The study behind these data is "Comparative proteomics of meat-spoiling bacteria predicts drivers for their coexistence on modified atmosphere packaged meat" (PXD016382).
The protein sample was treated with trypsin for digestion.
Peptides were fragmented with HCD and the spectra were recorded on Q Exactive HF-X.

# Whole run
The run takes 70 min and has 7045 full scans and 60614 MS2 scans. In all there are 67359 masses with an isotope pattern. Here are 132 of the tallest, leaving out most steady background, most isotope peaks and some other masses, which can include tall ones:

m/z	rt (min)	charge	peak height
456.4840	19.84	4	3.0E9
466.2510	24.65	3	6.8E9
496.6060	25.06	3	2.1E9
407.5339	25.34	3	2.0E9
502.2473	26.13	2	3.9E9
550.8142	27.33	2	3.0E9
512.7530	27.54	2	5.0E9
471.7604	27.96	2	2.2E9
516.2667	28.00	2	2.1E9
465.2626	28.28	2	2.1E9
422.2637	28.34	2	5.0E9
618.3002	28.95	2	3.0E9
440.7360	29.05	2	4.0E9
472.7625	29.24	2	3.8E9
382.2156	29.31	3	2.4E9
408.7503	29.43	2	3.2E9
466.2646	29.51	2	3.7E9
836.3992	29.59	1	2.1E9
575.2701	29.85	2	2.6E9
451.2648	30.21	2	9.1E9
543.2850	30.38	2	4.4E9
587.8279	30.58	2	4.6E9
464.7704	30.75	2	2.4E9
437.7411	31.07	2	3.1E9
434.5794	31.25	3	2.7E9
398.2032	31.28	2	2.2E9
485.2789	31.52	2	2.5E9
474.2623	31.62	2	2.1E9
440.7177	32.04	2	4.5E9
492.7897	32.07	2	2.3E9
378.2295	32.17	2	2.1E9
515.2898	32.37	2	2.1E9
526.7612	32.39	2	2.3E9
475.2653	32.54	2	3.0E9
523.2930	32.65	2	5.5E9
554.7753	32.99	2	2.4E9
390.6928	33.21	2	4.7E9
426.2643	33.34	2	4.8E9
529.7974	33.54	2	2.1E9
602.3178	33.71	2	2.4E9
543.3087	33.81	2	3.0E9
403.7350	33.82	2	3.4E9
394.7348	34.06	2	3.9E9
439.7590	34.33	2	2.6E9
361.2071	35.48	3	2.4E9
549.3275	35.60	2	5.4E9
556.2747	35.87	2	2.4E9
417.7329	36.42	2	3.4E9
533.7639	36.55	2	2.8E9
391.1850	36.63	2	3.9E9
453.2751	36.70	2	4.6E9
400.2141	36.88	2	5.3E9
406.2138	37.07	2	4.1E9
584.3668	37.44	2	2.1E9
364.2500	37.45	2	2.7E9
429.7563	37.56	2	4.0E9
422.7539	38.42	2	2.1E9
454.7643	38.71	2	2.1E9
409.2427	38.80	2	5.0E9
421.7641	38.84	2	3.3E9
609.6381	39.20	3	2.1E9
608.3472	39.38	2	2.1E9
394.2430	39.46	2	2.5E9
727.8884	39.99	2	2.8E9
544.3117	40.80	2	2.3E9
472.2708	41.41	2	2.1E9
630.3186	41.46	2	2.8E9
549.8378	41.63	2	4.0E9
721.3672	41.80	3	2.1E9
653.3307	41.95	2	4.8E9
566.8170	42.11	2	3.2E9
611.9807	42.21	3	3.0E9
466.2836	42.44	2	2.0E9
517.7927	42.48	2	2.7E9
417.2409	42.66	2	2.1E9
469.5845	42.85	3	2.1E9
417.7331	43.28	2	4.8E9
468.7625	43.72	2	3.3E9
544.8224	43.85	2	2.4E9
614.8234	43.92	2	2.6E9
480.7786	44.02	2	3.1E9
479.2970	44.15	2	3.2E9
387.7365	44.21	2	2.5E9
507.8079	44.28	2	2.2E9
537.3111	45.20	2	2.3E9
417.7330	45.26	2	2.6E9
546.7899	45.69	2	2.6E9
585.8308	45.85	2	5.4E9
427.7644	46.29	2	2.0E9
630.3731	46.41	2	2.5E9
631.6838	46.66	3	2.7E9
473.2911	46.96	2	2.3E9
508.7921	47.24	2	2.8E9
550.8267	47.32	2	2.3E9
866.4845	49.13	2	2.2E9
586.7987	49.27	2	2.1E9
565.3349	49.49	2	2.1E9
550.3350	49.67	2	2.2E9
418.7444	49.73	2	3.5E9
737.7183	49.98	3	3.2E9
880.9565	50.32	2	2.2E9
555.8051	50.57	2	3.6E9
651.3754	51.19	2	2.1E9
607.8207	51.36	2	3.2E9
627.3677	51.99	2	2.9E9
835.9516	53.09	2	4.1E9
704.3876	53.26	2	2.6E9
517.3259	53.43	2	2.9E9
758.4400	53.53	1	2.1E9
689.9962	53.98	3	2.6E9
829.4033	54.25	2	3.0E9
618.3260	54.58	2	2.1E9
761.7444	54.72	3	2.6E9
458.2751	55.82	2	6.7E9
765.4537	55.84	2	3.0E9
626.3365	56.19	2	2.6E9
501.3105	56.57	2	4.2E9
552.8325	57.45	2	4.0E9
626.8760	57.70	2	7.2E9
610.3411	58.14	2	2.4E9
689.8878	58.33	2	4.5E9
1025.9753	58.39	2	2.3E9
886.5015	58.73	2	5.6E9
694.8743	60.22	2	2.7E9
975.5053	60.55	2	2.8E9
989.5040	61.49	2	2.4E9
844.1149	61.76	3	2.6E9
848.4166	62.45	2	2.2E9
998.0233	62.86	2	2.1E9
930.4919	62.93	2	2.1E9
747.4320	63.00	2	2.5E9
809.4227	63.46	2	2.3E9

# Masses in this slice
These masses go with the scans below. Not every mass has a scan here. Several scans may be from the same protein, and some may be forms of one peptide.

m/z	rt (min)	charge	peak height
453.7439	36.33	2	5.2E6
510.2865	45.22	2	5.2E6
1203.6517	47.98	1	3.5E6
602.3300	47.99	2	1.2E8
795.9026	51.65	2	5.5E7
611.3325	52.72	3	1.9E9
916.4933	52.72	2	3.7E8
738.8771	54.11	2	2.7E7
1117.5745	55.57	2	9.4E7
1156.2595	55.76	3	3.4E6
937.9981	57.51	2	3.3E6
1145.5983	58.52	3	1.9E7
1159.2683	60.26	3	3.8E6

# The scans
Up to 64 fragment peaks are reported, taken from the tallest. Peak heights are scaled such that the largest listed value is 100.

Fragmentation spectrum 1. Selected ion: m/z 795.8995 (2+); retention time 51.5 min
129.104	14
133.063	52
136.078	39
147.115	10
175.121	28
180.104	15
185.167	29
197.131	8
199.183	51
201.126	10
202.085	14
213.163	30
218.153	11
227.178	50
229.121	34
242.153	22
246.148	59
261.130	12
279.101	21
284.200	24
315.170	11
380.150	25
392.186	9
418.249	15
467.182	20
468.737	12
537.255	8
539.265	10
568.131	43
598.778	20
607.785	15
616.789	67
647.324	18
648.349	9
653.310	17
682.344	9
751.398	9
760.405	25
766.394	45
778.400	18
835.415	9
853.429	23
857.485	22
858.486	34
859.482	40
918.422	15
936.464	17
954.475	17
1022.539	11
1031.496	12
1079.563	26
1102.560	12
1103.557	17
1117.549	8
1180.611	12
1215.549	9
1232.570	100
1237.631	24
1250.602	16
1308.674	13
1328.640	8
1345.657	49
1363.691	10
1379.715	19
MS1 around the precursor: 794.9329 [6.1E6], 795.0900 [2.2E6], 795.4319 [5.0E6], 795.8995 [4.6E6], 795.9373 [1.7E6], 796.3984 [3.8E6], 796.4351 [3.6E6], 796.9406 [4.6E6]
Identified fragments: 133.063 -> y1 +N, 246.148 -> y2 +L, 202.085 -> b2 +NS, 315.170 -> b3 +L, 539.265 -> b5 +SH, 653.310 -> b6 +N, 766.394 -> b7 +L, 853.429 -> b8 +S, 954.475 -> b9 +T, 1117.549 -> b10 +Y, 1232.570 -> b11 +D, 616.789 -> b11 2+, 1345.657 -> b12 +L, 229.121 -> y2-NH3, 835.415 -> b8-H2O, 936.464 -> b9-H2O, 468.737 -> b9-H2O 2+, 1215.549 -> b11-NH3, 607.785 -> b11-H2O 2+, 1328.640 -> b12-NH3, 199.183 -> LL-CO internal, 201.126 -> SL internal, 227.178 -> LL internal, 279.101 -> YD internal, 380.150 -> TYD internal, 392.186 -> YDL internal, 467.182 -> STYD internal, 136.078 -> imm Y
Peptide: NSLSHNLSTYDLLN (near certain, 99%)
From: Aldehyde-alcohol dehydrogenase (adhE, A0A9Q3SXY5)

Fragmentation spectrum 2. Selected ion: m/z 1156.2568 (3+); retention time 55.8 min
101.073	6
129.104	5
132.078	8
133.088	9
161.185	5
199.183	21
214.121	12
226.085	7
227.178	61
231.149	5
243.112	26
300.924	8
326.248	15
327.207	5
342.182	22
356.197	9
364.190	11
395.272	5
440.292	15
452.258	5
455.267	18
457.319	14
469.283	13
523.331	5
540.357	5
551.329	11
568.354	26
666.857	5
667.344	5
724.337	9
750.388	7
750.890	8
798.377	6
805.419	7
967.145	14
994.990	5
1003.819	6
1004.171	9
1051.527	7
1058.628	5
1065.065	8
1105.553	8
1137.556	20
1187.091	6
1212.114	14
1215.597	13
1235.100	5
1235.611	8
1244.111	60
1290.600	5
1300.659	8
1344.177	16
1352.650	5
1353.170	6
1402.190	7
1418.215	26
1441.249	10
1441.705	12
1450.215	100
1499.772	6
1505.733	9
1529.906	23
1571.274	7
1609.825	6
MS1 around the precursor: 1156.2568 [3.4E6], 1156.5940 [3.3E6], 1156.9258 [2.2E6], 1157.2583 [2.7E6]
Identified fragments: 724.337 -> y7, 1609.825 -> y15, 805.419 -> y15 2+, 994.990 -> y18 2+ +YTD, 1051.527 -> y19 2+ +I, 1137.556 -> y21 2+ +GD, 1187.091 -> y22 2+ +V, 1215.597 -> y23 2+ +G, 1244.111 -> y24 2+ +G, 1300.659 -> y25 2+ +I, 1344.177 -> y26 2+ +S, 1450.215 -> y28 2+ +PD, 1571.274 -> y30 2+ +NQ, 227.178 -> b2 +IL, 326.248 -> b3 +V, 440.292 -> b4 +N, 568.354 -> b5 +Q, 129.104 -> y1-H2O, 1105.553 -> y21-CH4SO 2+, 1212.114 -> y24-CH4SO 2+, 1235.100 -> y24-H2O 2+, 1235.611 -> y24-NH3 2+, 1418.215 -> y28-CH4SO 2+, 1441.705 -> y28-NH3 2+, 1505.733 -> y29-NH3 2+, 551.329 -> b5-NH3, 199.183 -> a2, 540.357 -> a5, 214.121 -> VN internal, 243.112 -> NQ internal, 327.207 -> LVN internal, 342.182 -> VNQ internal, 455.267 -> LVNQ internal, 101.073 -> imm Q
Peptide: ILVNQPDSIGGVGDIYTDAM(ox)RPSLTLGTGSW(diox)GK (long shot, 35%)
From: Aldehyde-alcohol dehydrogenase (adhE, A0A9Q3SXY5), if the peptide is right

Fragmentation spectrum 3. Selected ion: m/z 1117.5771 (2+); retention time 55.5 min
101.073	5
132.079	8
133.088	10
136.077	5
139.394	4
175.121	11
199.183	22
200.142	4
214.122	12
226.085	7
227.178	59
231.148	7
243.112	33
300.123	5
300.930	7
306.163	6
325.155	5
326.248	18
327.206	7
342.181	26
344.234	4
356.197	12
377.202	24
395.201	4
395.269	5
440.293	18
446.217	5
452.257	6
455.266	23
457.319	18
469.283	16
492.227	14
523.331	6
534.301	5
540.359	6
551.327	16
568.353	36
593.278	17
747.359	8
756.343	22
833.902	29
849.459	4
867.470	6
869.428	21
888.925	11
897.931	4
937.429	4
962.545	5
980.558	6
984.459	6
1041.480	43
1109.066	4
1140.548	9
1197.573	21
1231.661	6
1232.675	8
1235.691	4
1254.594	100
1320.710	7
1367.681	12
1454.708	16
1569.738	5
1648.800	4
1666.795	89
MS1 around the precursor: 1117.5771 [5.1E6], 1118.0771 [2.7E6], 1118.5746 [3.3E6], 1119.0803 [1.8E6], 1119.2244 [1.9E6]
Identified fragments: 175.121 -> y1 +R, 306.163 -> y2 +M, 377.202 -> y3 +A, 492.227 -> y4 +D, 593.278 -> y5 +T, 756.343 -> y6 +Y, 869.428 -> y7 +I, 984.459 -> y8 +D, 1041.480 -> y9 +G, 1140.548 -> y10 +V, 1197.573 -> y11 +G, 1254.594 -> y12 +G, 1367.681 -> y13 +I, 1454.708 -> y14 +S, 1569.738 -> y15 +D, 1666.795 -> y16 +P, 833.902 -> y16 2+, 897.931 -> y17 2+ +Q, 227.178 -> b2 +IL, 326.248 -> b3 +V, 440.293 -> b4 +N, 568.353 -> b5 +Q, 867.470 -> b8 +PDS, 980.558 -> b9 +I, 888.925 -> y17-H2O 2+, 551.327 -> b5-NH3, 849.459 -> b8-H2O, 962.545 -> b9-H2O, 1232.675 -> b13-H2O, 199.183 -> a2, 540.359 -> a5, 1109.066 -> parent-NH3 2+, 214.122 -> VN internal, 243.112 -> NQ internal, 300.123 -> PDS internal, 327.206 -> LVN internal, 342.181 -> VNQ internal, 455.266 -> LVNQ internal, 101.073 -> imm Q, 136.077 -> imm Y
Peptide: ILVNQPDSIGGVGDIYTDAMR (near certain, 99%)
From: Aldehyde-alcohol dehydrogenase (adhE, A0A9Q3SXY5)

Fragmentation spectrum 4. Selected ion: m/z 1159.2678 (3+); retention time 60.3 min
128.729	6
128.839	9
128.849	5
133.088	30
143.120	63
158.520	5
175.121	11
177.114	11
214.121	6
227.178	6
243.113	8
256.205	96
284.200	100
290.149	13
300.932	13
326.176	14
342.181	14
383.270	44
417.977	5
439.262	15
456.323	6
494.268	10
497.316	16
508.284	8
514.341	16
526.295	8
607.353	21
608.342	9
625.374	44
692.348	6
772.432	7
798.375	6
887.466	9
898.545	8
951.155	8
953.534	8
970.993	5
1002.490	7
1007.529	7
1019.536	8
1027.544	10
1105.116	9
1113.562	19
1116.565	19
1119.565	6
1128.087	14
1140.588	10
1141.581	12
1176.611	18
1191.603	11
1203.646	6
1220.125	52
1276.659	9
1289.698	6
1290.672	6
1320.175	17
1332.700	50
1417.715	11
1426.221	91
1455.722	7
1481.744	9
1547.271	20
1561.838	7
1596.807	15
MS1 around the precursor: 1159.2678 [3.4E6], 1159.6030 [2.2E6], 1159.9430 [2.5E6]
Identified fragments: 692.348 -> y7, 1203.646 -> y12, 1561.838 -> y15 +AMR, 970.993 -> y18 2+ +YTD, 1027.544 -> y19 2+ +I, 1113.562 -> y21 2+ +GD, 1191.603 -> y23 2+ +GV, 1220.125 -> y24 2+ +G, 1276.659 -> y25 2+ +I, 1320.175 -> y26 2+ +S, 1426.221 -> y28 2+ +PD, 1547.271 -> y30 2+ +NQ, 1596.807 -> y31 2+ +V, 284.200 -> b2 +(cam)-IL, 383.270 -> b3 +V, 497.316 -> b4 +N, 625.374 -> b5 +Q, 1417.715 -> y28-NH3 2+, 1481.744 -> y29-NH3 2+, 608.342 -> b5-NH3, 1289.698 -> b13-H2O, 1290.672 -> b13-NH3, 1176.611 -> b22-H2O 2+, 143.120 -> a1, 256.205 -> a2, 214.121 -> VN internal, 243.113 -> NQ internal, 342.181 -> VNQ internal
Peptide: (cam)-ILVNQPDSIGGVGDIYTDAMRPSLTLGTGSWGK (toss-up, 40%)
From: Aldehyde-alcohol dehydrogenase (adhE, A0A9Q3SXY5), if the peptide is right

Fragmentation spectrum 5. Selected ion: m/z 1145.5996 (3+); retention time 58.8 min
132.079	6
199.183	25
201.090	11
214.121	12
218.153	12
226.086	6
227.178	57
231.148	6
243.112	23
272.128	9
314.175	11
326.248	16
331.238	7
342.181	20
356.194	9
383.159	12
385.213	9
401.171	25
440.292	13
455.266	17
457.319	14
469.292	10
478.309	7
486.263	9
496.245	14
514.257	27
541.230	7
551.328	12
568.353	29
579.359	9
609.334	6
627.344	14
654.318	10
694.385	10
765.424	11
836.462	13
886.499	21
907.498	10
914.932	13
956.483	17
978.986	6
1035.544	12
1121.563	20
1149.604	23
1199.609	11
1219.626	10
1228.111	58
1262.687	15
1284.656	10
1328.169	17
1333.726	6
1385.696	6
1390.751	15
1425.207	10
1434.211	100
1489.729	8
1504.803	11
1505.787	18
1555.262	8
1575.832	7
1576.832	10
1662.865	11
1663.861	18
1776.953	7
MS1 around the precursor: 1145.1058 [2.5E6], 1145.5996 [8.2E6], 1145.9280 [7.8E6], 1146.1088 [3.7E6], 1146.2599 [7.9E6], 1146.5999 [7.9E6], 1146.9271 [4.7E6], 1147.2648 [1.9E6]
Against scan 3, this peptide measures about 1200.64 Da heavier. Recurring here: scan 3's b2, b3, b4 and b5. Shifted by that mass, divided by the ion's charge: that scan's y16 2+ to 1434.211 (y28 2+ here).
Identified fragments: 978.986 -> y18 2+, 1035.544 -> y19 2+ +I, 1121.563 -> y21 2+ +GD, 1199.609 -> y23 2+ +GV, 1228.111 -> y24 2+ +G, 1284.656 -> y25 2+ +I, 1328.169 -> y26 2+ +S, 1385.696 -> y27 2+ +D, 1434.211 -> y28 2+ +P, 1555.262 -> y30 2+ +NQ, 227.178 -> b2 +IL, 326.248 -> b3 +V, 440.292 -> b4 +N, 568.353 -> b5 +Q, 1219.626 -> y24-NH3 2+, 1425.207 -> y28-H2O 2+, 1489.729 -> y29-NH3 2+, 551.328 -> b5-NH3, 199.183 -> a2, 214.121 -> VN internal, 243.112 -> NQ internal, 342.181 -> VNQ internal, 385.213 -> VGDI internal, 455.266 -> LVNQ internal
Peptide: ILVNQPDSIGGVGDIYTDAM(ox)RPSLTLGTGSWGK (very likely, 90%)
From: Aldehyde-alcohol dehydrogenase (adhE, A0A9Q3SXY5)
Likely co-fragmented peptide: EAAEILSANGAIDQAAADTFIAK, charge 2, m/z 1145.59; its peaks: 201.090 -> b2, 218.153 -> y2, 272.128 -> b3, 331.238 -> y3, 401.171 -> b4, 478.309 -> y4, 514.257 -> b5, 579.359 -> y5, 627.344 -> b6, 694.385 -> y6, 765.424 -> y7, 836.462 -> y8, 907.498 -> y9, 956.483 -> b10, 1505.787 -> y15

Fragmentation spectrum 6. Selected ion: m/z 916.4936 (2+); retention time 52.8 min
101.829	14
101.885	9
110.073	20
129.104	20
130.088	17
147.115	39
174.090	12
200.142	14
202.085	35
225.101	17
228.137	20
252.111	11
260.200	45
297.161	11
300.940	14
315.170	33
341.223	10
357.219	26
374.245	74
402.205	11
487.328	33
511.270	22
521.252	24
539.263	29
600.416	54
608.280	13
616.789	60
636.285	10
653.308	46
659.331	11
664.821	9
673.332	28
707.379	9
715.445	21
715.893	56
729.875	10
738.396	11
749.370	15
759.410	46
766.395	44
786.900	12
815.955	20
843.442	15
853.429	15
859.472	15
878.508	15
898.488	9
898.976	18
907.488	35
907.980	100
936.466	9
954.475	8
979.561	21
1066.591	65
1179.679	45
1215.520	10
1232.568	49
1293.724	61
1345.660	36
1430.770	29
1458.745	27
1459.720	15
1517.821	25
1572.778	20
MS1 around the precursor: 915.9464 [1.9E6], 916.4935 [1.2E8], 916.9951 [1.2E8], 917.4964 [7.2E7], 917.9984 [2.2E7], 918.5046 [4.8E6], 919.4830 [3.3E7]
Against scan 1, the neutral mass is about 241.19 Da heavier. The peaks in common include scan 1's b5, b6, b7, b8, b9, b11, b11 2+ and b12. Moved by the same mass: that scan's y1 to 374.245 (y3 here), y2 to 487.328 (y4 here).
Identified fragments: 147.115 -> y1 +K, 260.200 -> y2 +I, 374.245 -> y3 +N, 487.328 -> y4 +L, 600.416 -> y5 +L, 715.445 -> y6 +D, 878.508 -> y7 +Y, 979.561 -> y8 +T, 1066.591 -> y9 +S, 1179.679 -> y10 +L, 1293.724 -> y11 +N, 1430.770 -> y12 +H, 715.893 -> y12 2+, 1517.821 -> y13 +S, 759.410 -> y13 2+, 815.955 -> y14 2+ +L, 859.472 -> y15 2+ +S, 202.085 -> b2 +NS, 315.170 -> b3 +L, 402.205 -> b4 +S, 539.263 -> b5 +H, 653.308 -> b6 +N, 766.395 -> b7 +L, 853.429 -> b8 +S, 954.475 -> b9 +T, 1232.568 -> b11 +YD, 616.789 -> b11 2+, 1345.660 -> b12 +L, 673.332 -> b12 2+, 1458.745 -> b13 +L, 729.875 -> b13 2+, 1572.778 -> b14 +N, 786.900 -> b14 2+, 843.442 -> b15 2+ +I, 129.104 -> y1-H2O, 130.088 -> y1-NH3, 357.219 -> y3-NH3, 707.379 -> y12-NH3 2+, 297.161 -> b3-H2O, 521.252 -> b5-H2O, 636.285 -> b6-NH3, 749.370 -> b7-NH3, 936.466 -> b9-H2O, 608.280 -> b11-NH3 2+, 664.821 -> b12-NH3 2+, 174.090 -> a2, 511.270 -> a5, 738.396 -> a7, 907.488 -> parent-H2O 2+, 907.980 -> parent-NH3 2+, 200.142 -> NL-CO internal, 225.101 -> SH internal, 228.137 -> NL internal, 252.111 -> HN internal, 341.223 -> LLN internal, 110.073 -> imm H
Peptide: NSLSHNLSTYDLLNIK (near certain, 99%)
From: Aldehyde-alcohol dehydrogenase (adhE, A0A9Q3SXY5)

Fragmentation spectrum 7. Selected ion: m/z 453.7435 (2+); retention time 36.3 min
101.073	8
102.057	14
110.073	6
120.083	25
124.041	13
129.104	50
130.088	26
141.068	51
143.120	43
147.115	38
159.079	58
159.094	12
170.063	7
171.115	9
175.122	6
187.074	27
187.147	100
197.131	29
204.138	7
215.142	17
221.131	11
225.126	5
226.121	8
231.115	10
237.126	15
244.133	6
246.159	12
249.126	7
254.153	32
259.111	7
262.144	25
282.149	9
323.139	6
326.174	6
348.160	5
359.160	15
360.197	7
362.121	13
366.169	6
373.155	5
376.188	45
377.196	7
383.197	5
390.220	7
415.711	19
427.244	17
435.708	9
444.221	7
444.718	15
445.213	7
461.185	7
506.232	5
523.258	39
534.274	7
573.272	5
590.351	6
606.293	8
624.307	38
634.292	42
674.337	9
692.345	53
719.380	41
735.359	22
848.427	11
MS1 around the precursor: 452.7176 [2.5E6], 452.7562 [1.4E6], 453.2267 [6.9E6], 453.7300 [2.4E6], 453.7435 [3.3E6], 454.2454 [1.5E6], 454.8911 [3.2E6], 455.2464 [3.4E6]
Identified fragments: 147.115 -> y1 +K, 204.138 -> y2 +G, 390.220 -> y3 +W, 534.274 -> y5 +GS, 692.345 -> y7 +GT, 215.142 -> b2 +TL, 129.104 -> y1-H2O, 130.088 -> y1-NH3, 674.337 -> y7-H2O, 197.131 -> b2-H2O, 254.153 -> b3-H2O, 187.147 -> a2, 159.094 -> imm W
Peptide: TLGTGSWGK (near certain, 99%)
From: Aldehyde-alcohol dehydrogenase (adhE, A0A9Q3SXY5)

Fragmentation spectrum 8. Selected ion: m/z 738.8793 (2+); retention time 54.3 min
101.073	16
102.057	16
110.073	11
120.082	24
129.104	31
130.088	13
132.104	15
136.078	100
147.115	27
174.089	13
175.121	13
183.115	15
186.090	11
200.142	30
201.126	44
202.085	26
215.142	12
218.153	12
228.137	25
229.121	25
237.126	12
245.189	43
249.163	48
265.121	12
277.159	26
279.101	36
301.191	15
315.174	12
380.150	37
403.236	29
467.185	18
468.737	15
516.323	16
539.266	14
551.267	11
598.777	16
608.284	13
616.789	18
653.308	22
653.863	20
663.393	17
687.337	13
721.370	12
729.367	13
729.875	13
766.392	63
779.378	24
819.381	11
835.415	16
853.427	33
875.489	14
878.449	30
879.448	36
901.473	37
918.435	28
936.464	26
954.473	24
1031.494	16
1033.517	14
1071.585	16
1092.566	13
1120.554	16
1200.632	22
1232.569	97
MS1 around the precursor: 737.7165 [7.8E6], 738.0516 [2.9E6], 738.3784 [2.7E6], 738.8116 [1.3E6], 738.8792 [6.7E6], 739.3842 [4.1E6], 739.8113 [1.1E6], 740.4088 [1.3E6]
Against scan 1, the neutral mass is about 114.04 Da lighter. Recurring here: scan 1's b3, b5, b6, b7, b8, b9, b11 and b11 2+. Moved by the same mass: that scan's y2 to 132.104 (y1 here).
Identified fragments: 132.104 -> y1 +L, 245.189 -> y2 +L, 202.085 -> b2 +NS, 315.174 -> b3 +L, 539.266 -> b5 +SH, 653.308 -> b6 +N, 766.392 -> b7 +L, 853.427 -> b8 +S, 954.473 -> b9 +T, 1232.569 -> b11 +YD, 616.789 -> b11 2+, 835.415 -> b8-H2O, 936.464 -> b9-H2O, 468.737 -> b9-H2O 2+, 174.089 -> a2, 729.875 -> parent-H2O 2+, 380.150 -> TYD internal, 467.185 -> STYD internal, 110.073 -> imm H, 136.078 -> imm Y
Peptide: NSLSHNLSTYDLL (near certain, 99%)
From: Aldehyde-alcohol dehydrogenase (adhE, A0A9Q3SXY5)

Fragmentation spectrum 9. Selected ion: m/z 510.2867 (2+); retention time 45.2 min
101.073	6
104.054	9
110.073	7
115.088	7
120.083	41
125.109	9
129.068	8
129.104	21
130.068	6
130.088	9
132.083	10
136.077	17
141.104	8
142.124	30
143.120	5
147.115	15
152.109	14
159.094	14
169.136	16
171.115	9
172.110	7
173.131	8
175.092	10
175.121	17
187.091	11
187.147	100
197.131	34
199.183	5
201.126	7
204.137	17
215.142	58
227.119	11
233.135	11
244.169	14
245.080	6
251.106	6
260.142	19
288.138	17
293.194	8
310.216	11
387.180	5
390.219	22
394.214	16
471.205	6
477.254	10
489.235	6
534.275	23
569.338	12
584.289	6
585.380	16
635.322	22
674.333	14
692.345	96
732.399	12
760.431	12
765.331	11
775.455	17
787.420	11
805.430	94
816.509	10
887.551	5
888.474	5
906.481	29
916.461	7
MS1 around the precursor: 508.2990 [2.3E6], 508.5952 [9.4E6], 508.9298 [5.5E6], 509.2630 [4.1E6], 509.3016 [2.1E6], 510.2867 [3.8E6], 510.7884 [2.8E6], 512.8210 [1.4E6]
Against scan 7, this peptide measures about 113.09 Da heavier. The peaks in common include that scan's y1, y2, y3, y5 and y7.
Identified fragments: 147.115 -> y1 +K, 204.137 -> y2 +G, 390.219 -> y3 +W, 477.254 -> y4 +S, 534.275 -> y5 +G, 635.322 -> y6 +T, 692.345 -> y7 +G, 805.430 -> y8 +L, 906.481 -> y9 +T, 215.142 -> b2 +LT, 129.104 -> y1-H2O, 130.088 -> y1-NH3, 674.333 -> y7-H2O, 787.420 -> y8-H2O, 394.214 -> y8-H2O 2+, 888.474 -> y9-H2O, 197.131 -> b2-H2O, 310.216 -> b3-H2O, 187.147 -> a2, 143.120 -> LG-CO internal, 171.115 -> LG internal, 159.094 -> imm W
Peptide: LTLGTGSWGK (near certain, 99%)
From: Aldehyde-alcohol dehydrogenase (adhE, A0A9Q3SXY5)

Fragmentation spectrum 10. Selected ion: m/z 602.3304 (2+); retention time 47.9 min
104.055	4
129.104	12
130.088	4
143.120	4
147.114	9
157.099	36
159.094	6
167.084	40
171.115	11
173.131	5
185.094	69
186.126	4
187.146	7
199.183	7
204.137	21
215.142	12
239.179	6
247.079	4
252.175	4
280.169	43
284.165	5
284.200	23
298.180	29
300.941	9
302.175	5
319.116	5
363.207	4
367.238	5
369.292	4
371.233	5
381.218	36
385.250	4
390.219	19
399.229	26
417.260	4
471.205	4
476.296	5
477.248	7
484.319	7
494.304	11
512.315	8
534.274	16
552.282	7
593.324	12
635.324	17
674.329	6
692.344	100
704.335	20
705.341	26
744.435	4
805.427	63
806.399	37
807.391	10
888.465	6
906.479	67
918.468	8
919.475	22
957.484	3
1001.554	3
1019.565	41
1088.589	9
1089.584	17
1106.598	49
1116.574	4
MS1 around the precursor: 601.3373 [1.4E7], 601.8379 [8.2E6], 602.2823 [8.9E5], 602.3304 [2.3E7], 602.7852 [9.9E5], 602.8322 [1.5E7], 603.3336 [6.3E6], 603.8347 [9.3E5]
Compared with scan 9, this peptide measures about 184.09 Da heavier. Recurring here: scan 9's y2, y3, y4, y5, y6, y7, y8 and y9. Moved by the same mass: that scan's b2 to 399.229 (b4 here).
Identified fragments: 147.114 -> y1 +K, 204.137 -> y2 +G, 390.219 -> y3 +W, 477.248 -> y4 +S, 534.274 -> y5 +G, 635.324 -> y6 +T, 692.344 -> y7 +G, 805.427 -> y8 +L, 906.479 -> y9 +T, 1019.565 -> y10 +L, 1106.598 -> y11 +S, 185.094 -> b2 +PS, 298.180 -> b3 +L, 399.229 -> b4 +T, 512.315 -> b5 +L, 129.104 -> y1-H2O, 130.088 -> y1-NH3, 186.126 -> y2-H2O, 674.329 -> y7-H2O, 888.465 -> y9-H2O, 1001.554 -> y10-H2O, 1088.589 -> y11-H2O, 167.084 -> b2-H2O, 280.169 -> b3-H2O, 381.218 -> b4-H2O, 494.304 -> b5-H2O, 157.099 -> a2, 371.233 -> a4, 484.319 -> a5, 593.324 -> parent-H2O 2+, 143.120 -> LG-CO internal, 171.115 -> LG internal, 187.146 -> LT-CO internal, 215.142 -> LT internal, 284.165 -> SLT-H2O internal, 302.175 -> SLT internal, 385.250 -> LTLG internal, 159.094 -> imm W
Peptide: PSLTLGTGSWGK (near certain, 99%)
From: Aldehyde-alcohol dehydrogenase (adhE, A0A9Q3SXY5)

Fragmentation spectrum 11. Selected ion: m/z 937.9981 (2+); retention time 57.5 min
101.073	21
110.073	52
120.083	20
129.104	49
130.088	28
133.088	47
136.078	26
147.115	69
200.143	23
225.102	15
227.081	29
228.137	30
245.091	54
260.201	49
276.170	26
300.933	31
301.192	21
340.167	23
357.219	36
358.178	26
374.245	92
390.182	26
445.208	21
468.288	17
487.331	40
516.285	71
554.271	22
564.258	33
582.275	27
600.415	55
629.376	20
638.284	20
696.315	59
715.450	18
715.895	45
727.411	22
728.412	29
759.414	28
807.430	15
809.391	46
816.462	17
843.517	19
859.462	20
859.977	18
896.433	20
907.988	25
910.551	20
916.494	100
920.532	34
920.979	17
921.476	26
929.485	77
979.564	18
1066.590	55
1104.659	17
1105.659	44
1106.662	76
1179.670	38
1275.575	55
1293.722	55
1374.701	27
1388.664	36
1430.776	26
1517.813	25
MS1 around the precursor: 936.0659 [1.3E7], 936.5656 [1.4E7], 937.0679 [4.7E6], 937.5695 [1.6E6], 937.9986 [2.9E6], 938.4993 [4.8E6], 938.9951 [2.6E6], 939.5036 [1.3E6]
Relative to scan 6, this peptide measures about 43.01 Da heavier. Shared peaks include that scan's y9, y10, y11, y12, y12 2+, y13, y13 2+ and y15 2+. Moved by the same mass: that scan's b2 to 245.091, b3 to 358.178, b4 to 445.208, b5 to 582.275, b6 to 696.315.
Identified fragments: 147.115 -> y1 +K, 260.201 -> y2 +I, 374.245 -> y3 +N, 487.331 -> y4 +L, 600.415 -> y5 +L, 715.450 -> y6 +D, 979.564 -> y8 +TY, 1066.590 -> y9 +S, 1179.670 -> y10 +L, 1293.722 -> y11 +N, 1430.776 -> y12 +H, 715.895 -> y12 2+, 1517.813 -> y13 +S, 759.414 -> y13 2+, 859.462 -> y15 2+ +SL, 245.091 -> b2 +(carb)-NS, 358.178 -> b3 +L, 445.208 -> b4 +S, 582.275 -> b5 +H, 696.315 -> b6 +N, 896.433 -> b8 +LS, 1275.575 -> b11 +TYD, 1388.664 -> b12 +L, 129.104 -> y1-H2O, 130.088 -> y1-NH3, 357.219 -> y3-NH3, 227.081 -> b2-H2O, 340.167 -> b3-H2O, 564.258 -> b5-H2O, 554.271 -> a5, 929.485 -> parent-NH3 2+, 200.143 -> NL-CO internal, 225.102 -> SH internal, 228.137 -> NL internal, 110.073 -> imm H, 136.078 -> imm Y
Peptide: (carb)-NSLSHNLSTYDLLNIK (very likely, 85%)
From: Aldehyde-alcohol dehydrogenase (adhE, A0A9Q3SXY5)

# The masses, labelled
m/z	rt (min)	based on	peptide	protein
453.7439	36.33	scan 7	TLGTGSWGK	adhE
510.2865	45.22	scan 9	LTLGTGSWGK	adhE
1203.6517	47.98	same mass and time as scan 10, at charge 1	PSLTLGTGSWGK	adhE
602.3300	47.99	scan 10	PSLTLGTGSWGK	adhE
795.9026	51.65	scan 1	NSLSHNLSTYDLLN	adhE
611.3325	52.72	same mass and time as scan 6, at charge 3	NSLSHNLSTYDLLNIK	adhE
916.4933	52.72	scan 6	NSLSHNLSTYDLLNIK	adhE
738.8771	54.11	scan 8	NSLSHNLSTYDLL	adhE
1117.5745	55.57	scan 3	ILVNQPDSIGGVGDIYTDAMR	adhE
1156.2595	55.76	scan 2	ILVNQPDSIGGVGDIYTDAM(ox)RPSLTLGTGSW(diox)GK (only a guess)	adhE, if the peptide is right
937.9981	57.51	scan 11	(carb)-NSLSHNLSTYDLLNIK	adhE
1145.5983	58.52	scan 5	ILVNQPDSIGGVGDIYTDAM(ox)RPSLTLGTGSWGK	adhE
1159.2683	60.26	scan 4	(cam)-ILVNQPDSIGGVGDIYTDAMRPSLTLGTGSWGK (only a guess)	adhE, if the peptide is right

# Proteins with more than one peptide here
- Scans 1, 3, 5, 6, 7, 8, 9, 10 and 11: 8 peptides of Aldehyde-alcohol dehydrogenase (adhE, A0A9Q3SXY5). These scans cover residues 418-466 of its 900 residues. Scans 2 and 4 may belong here too.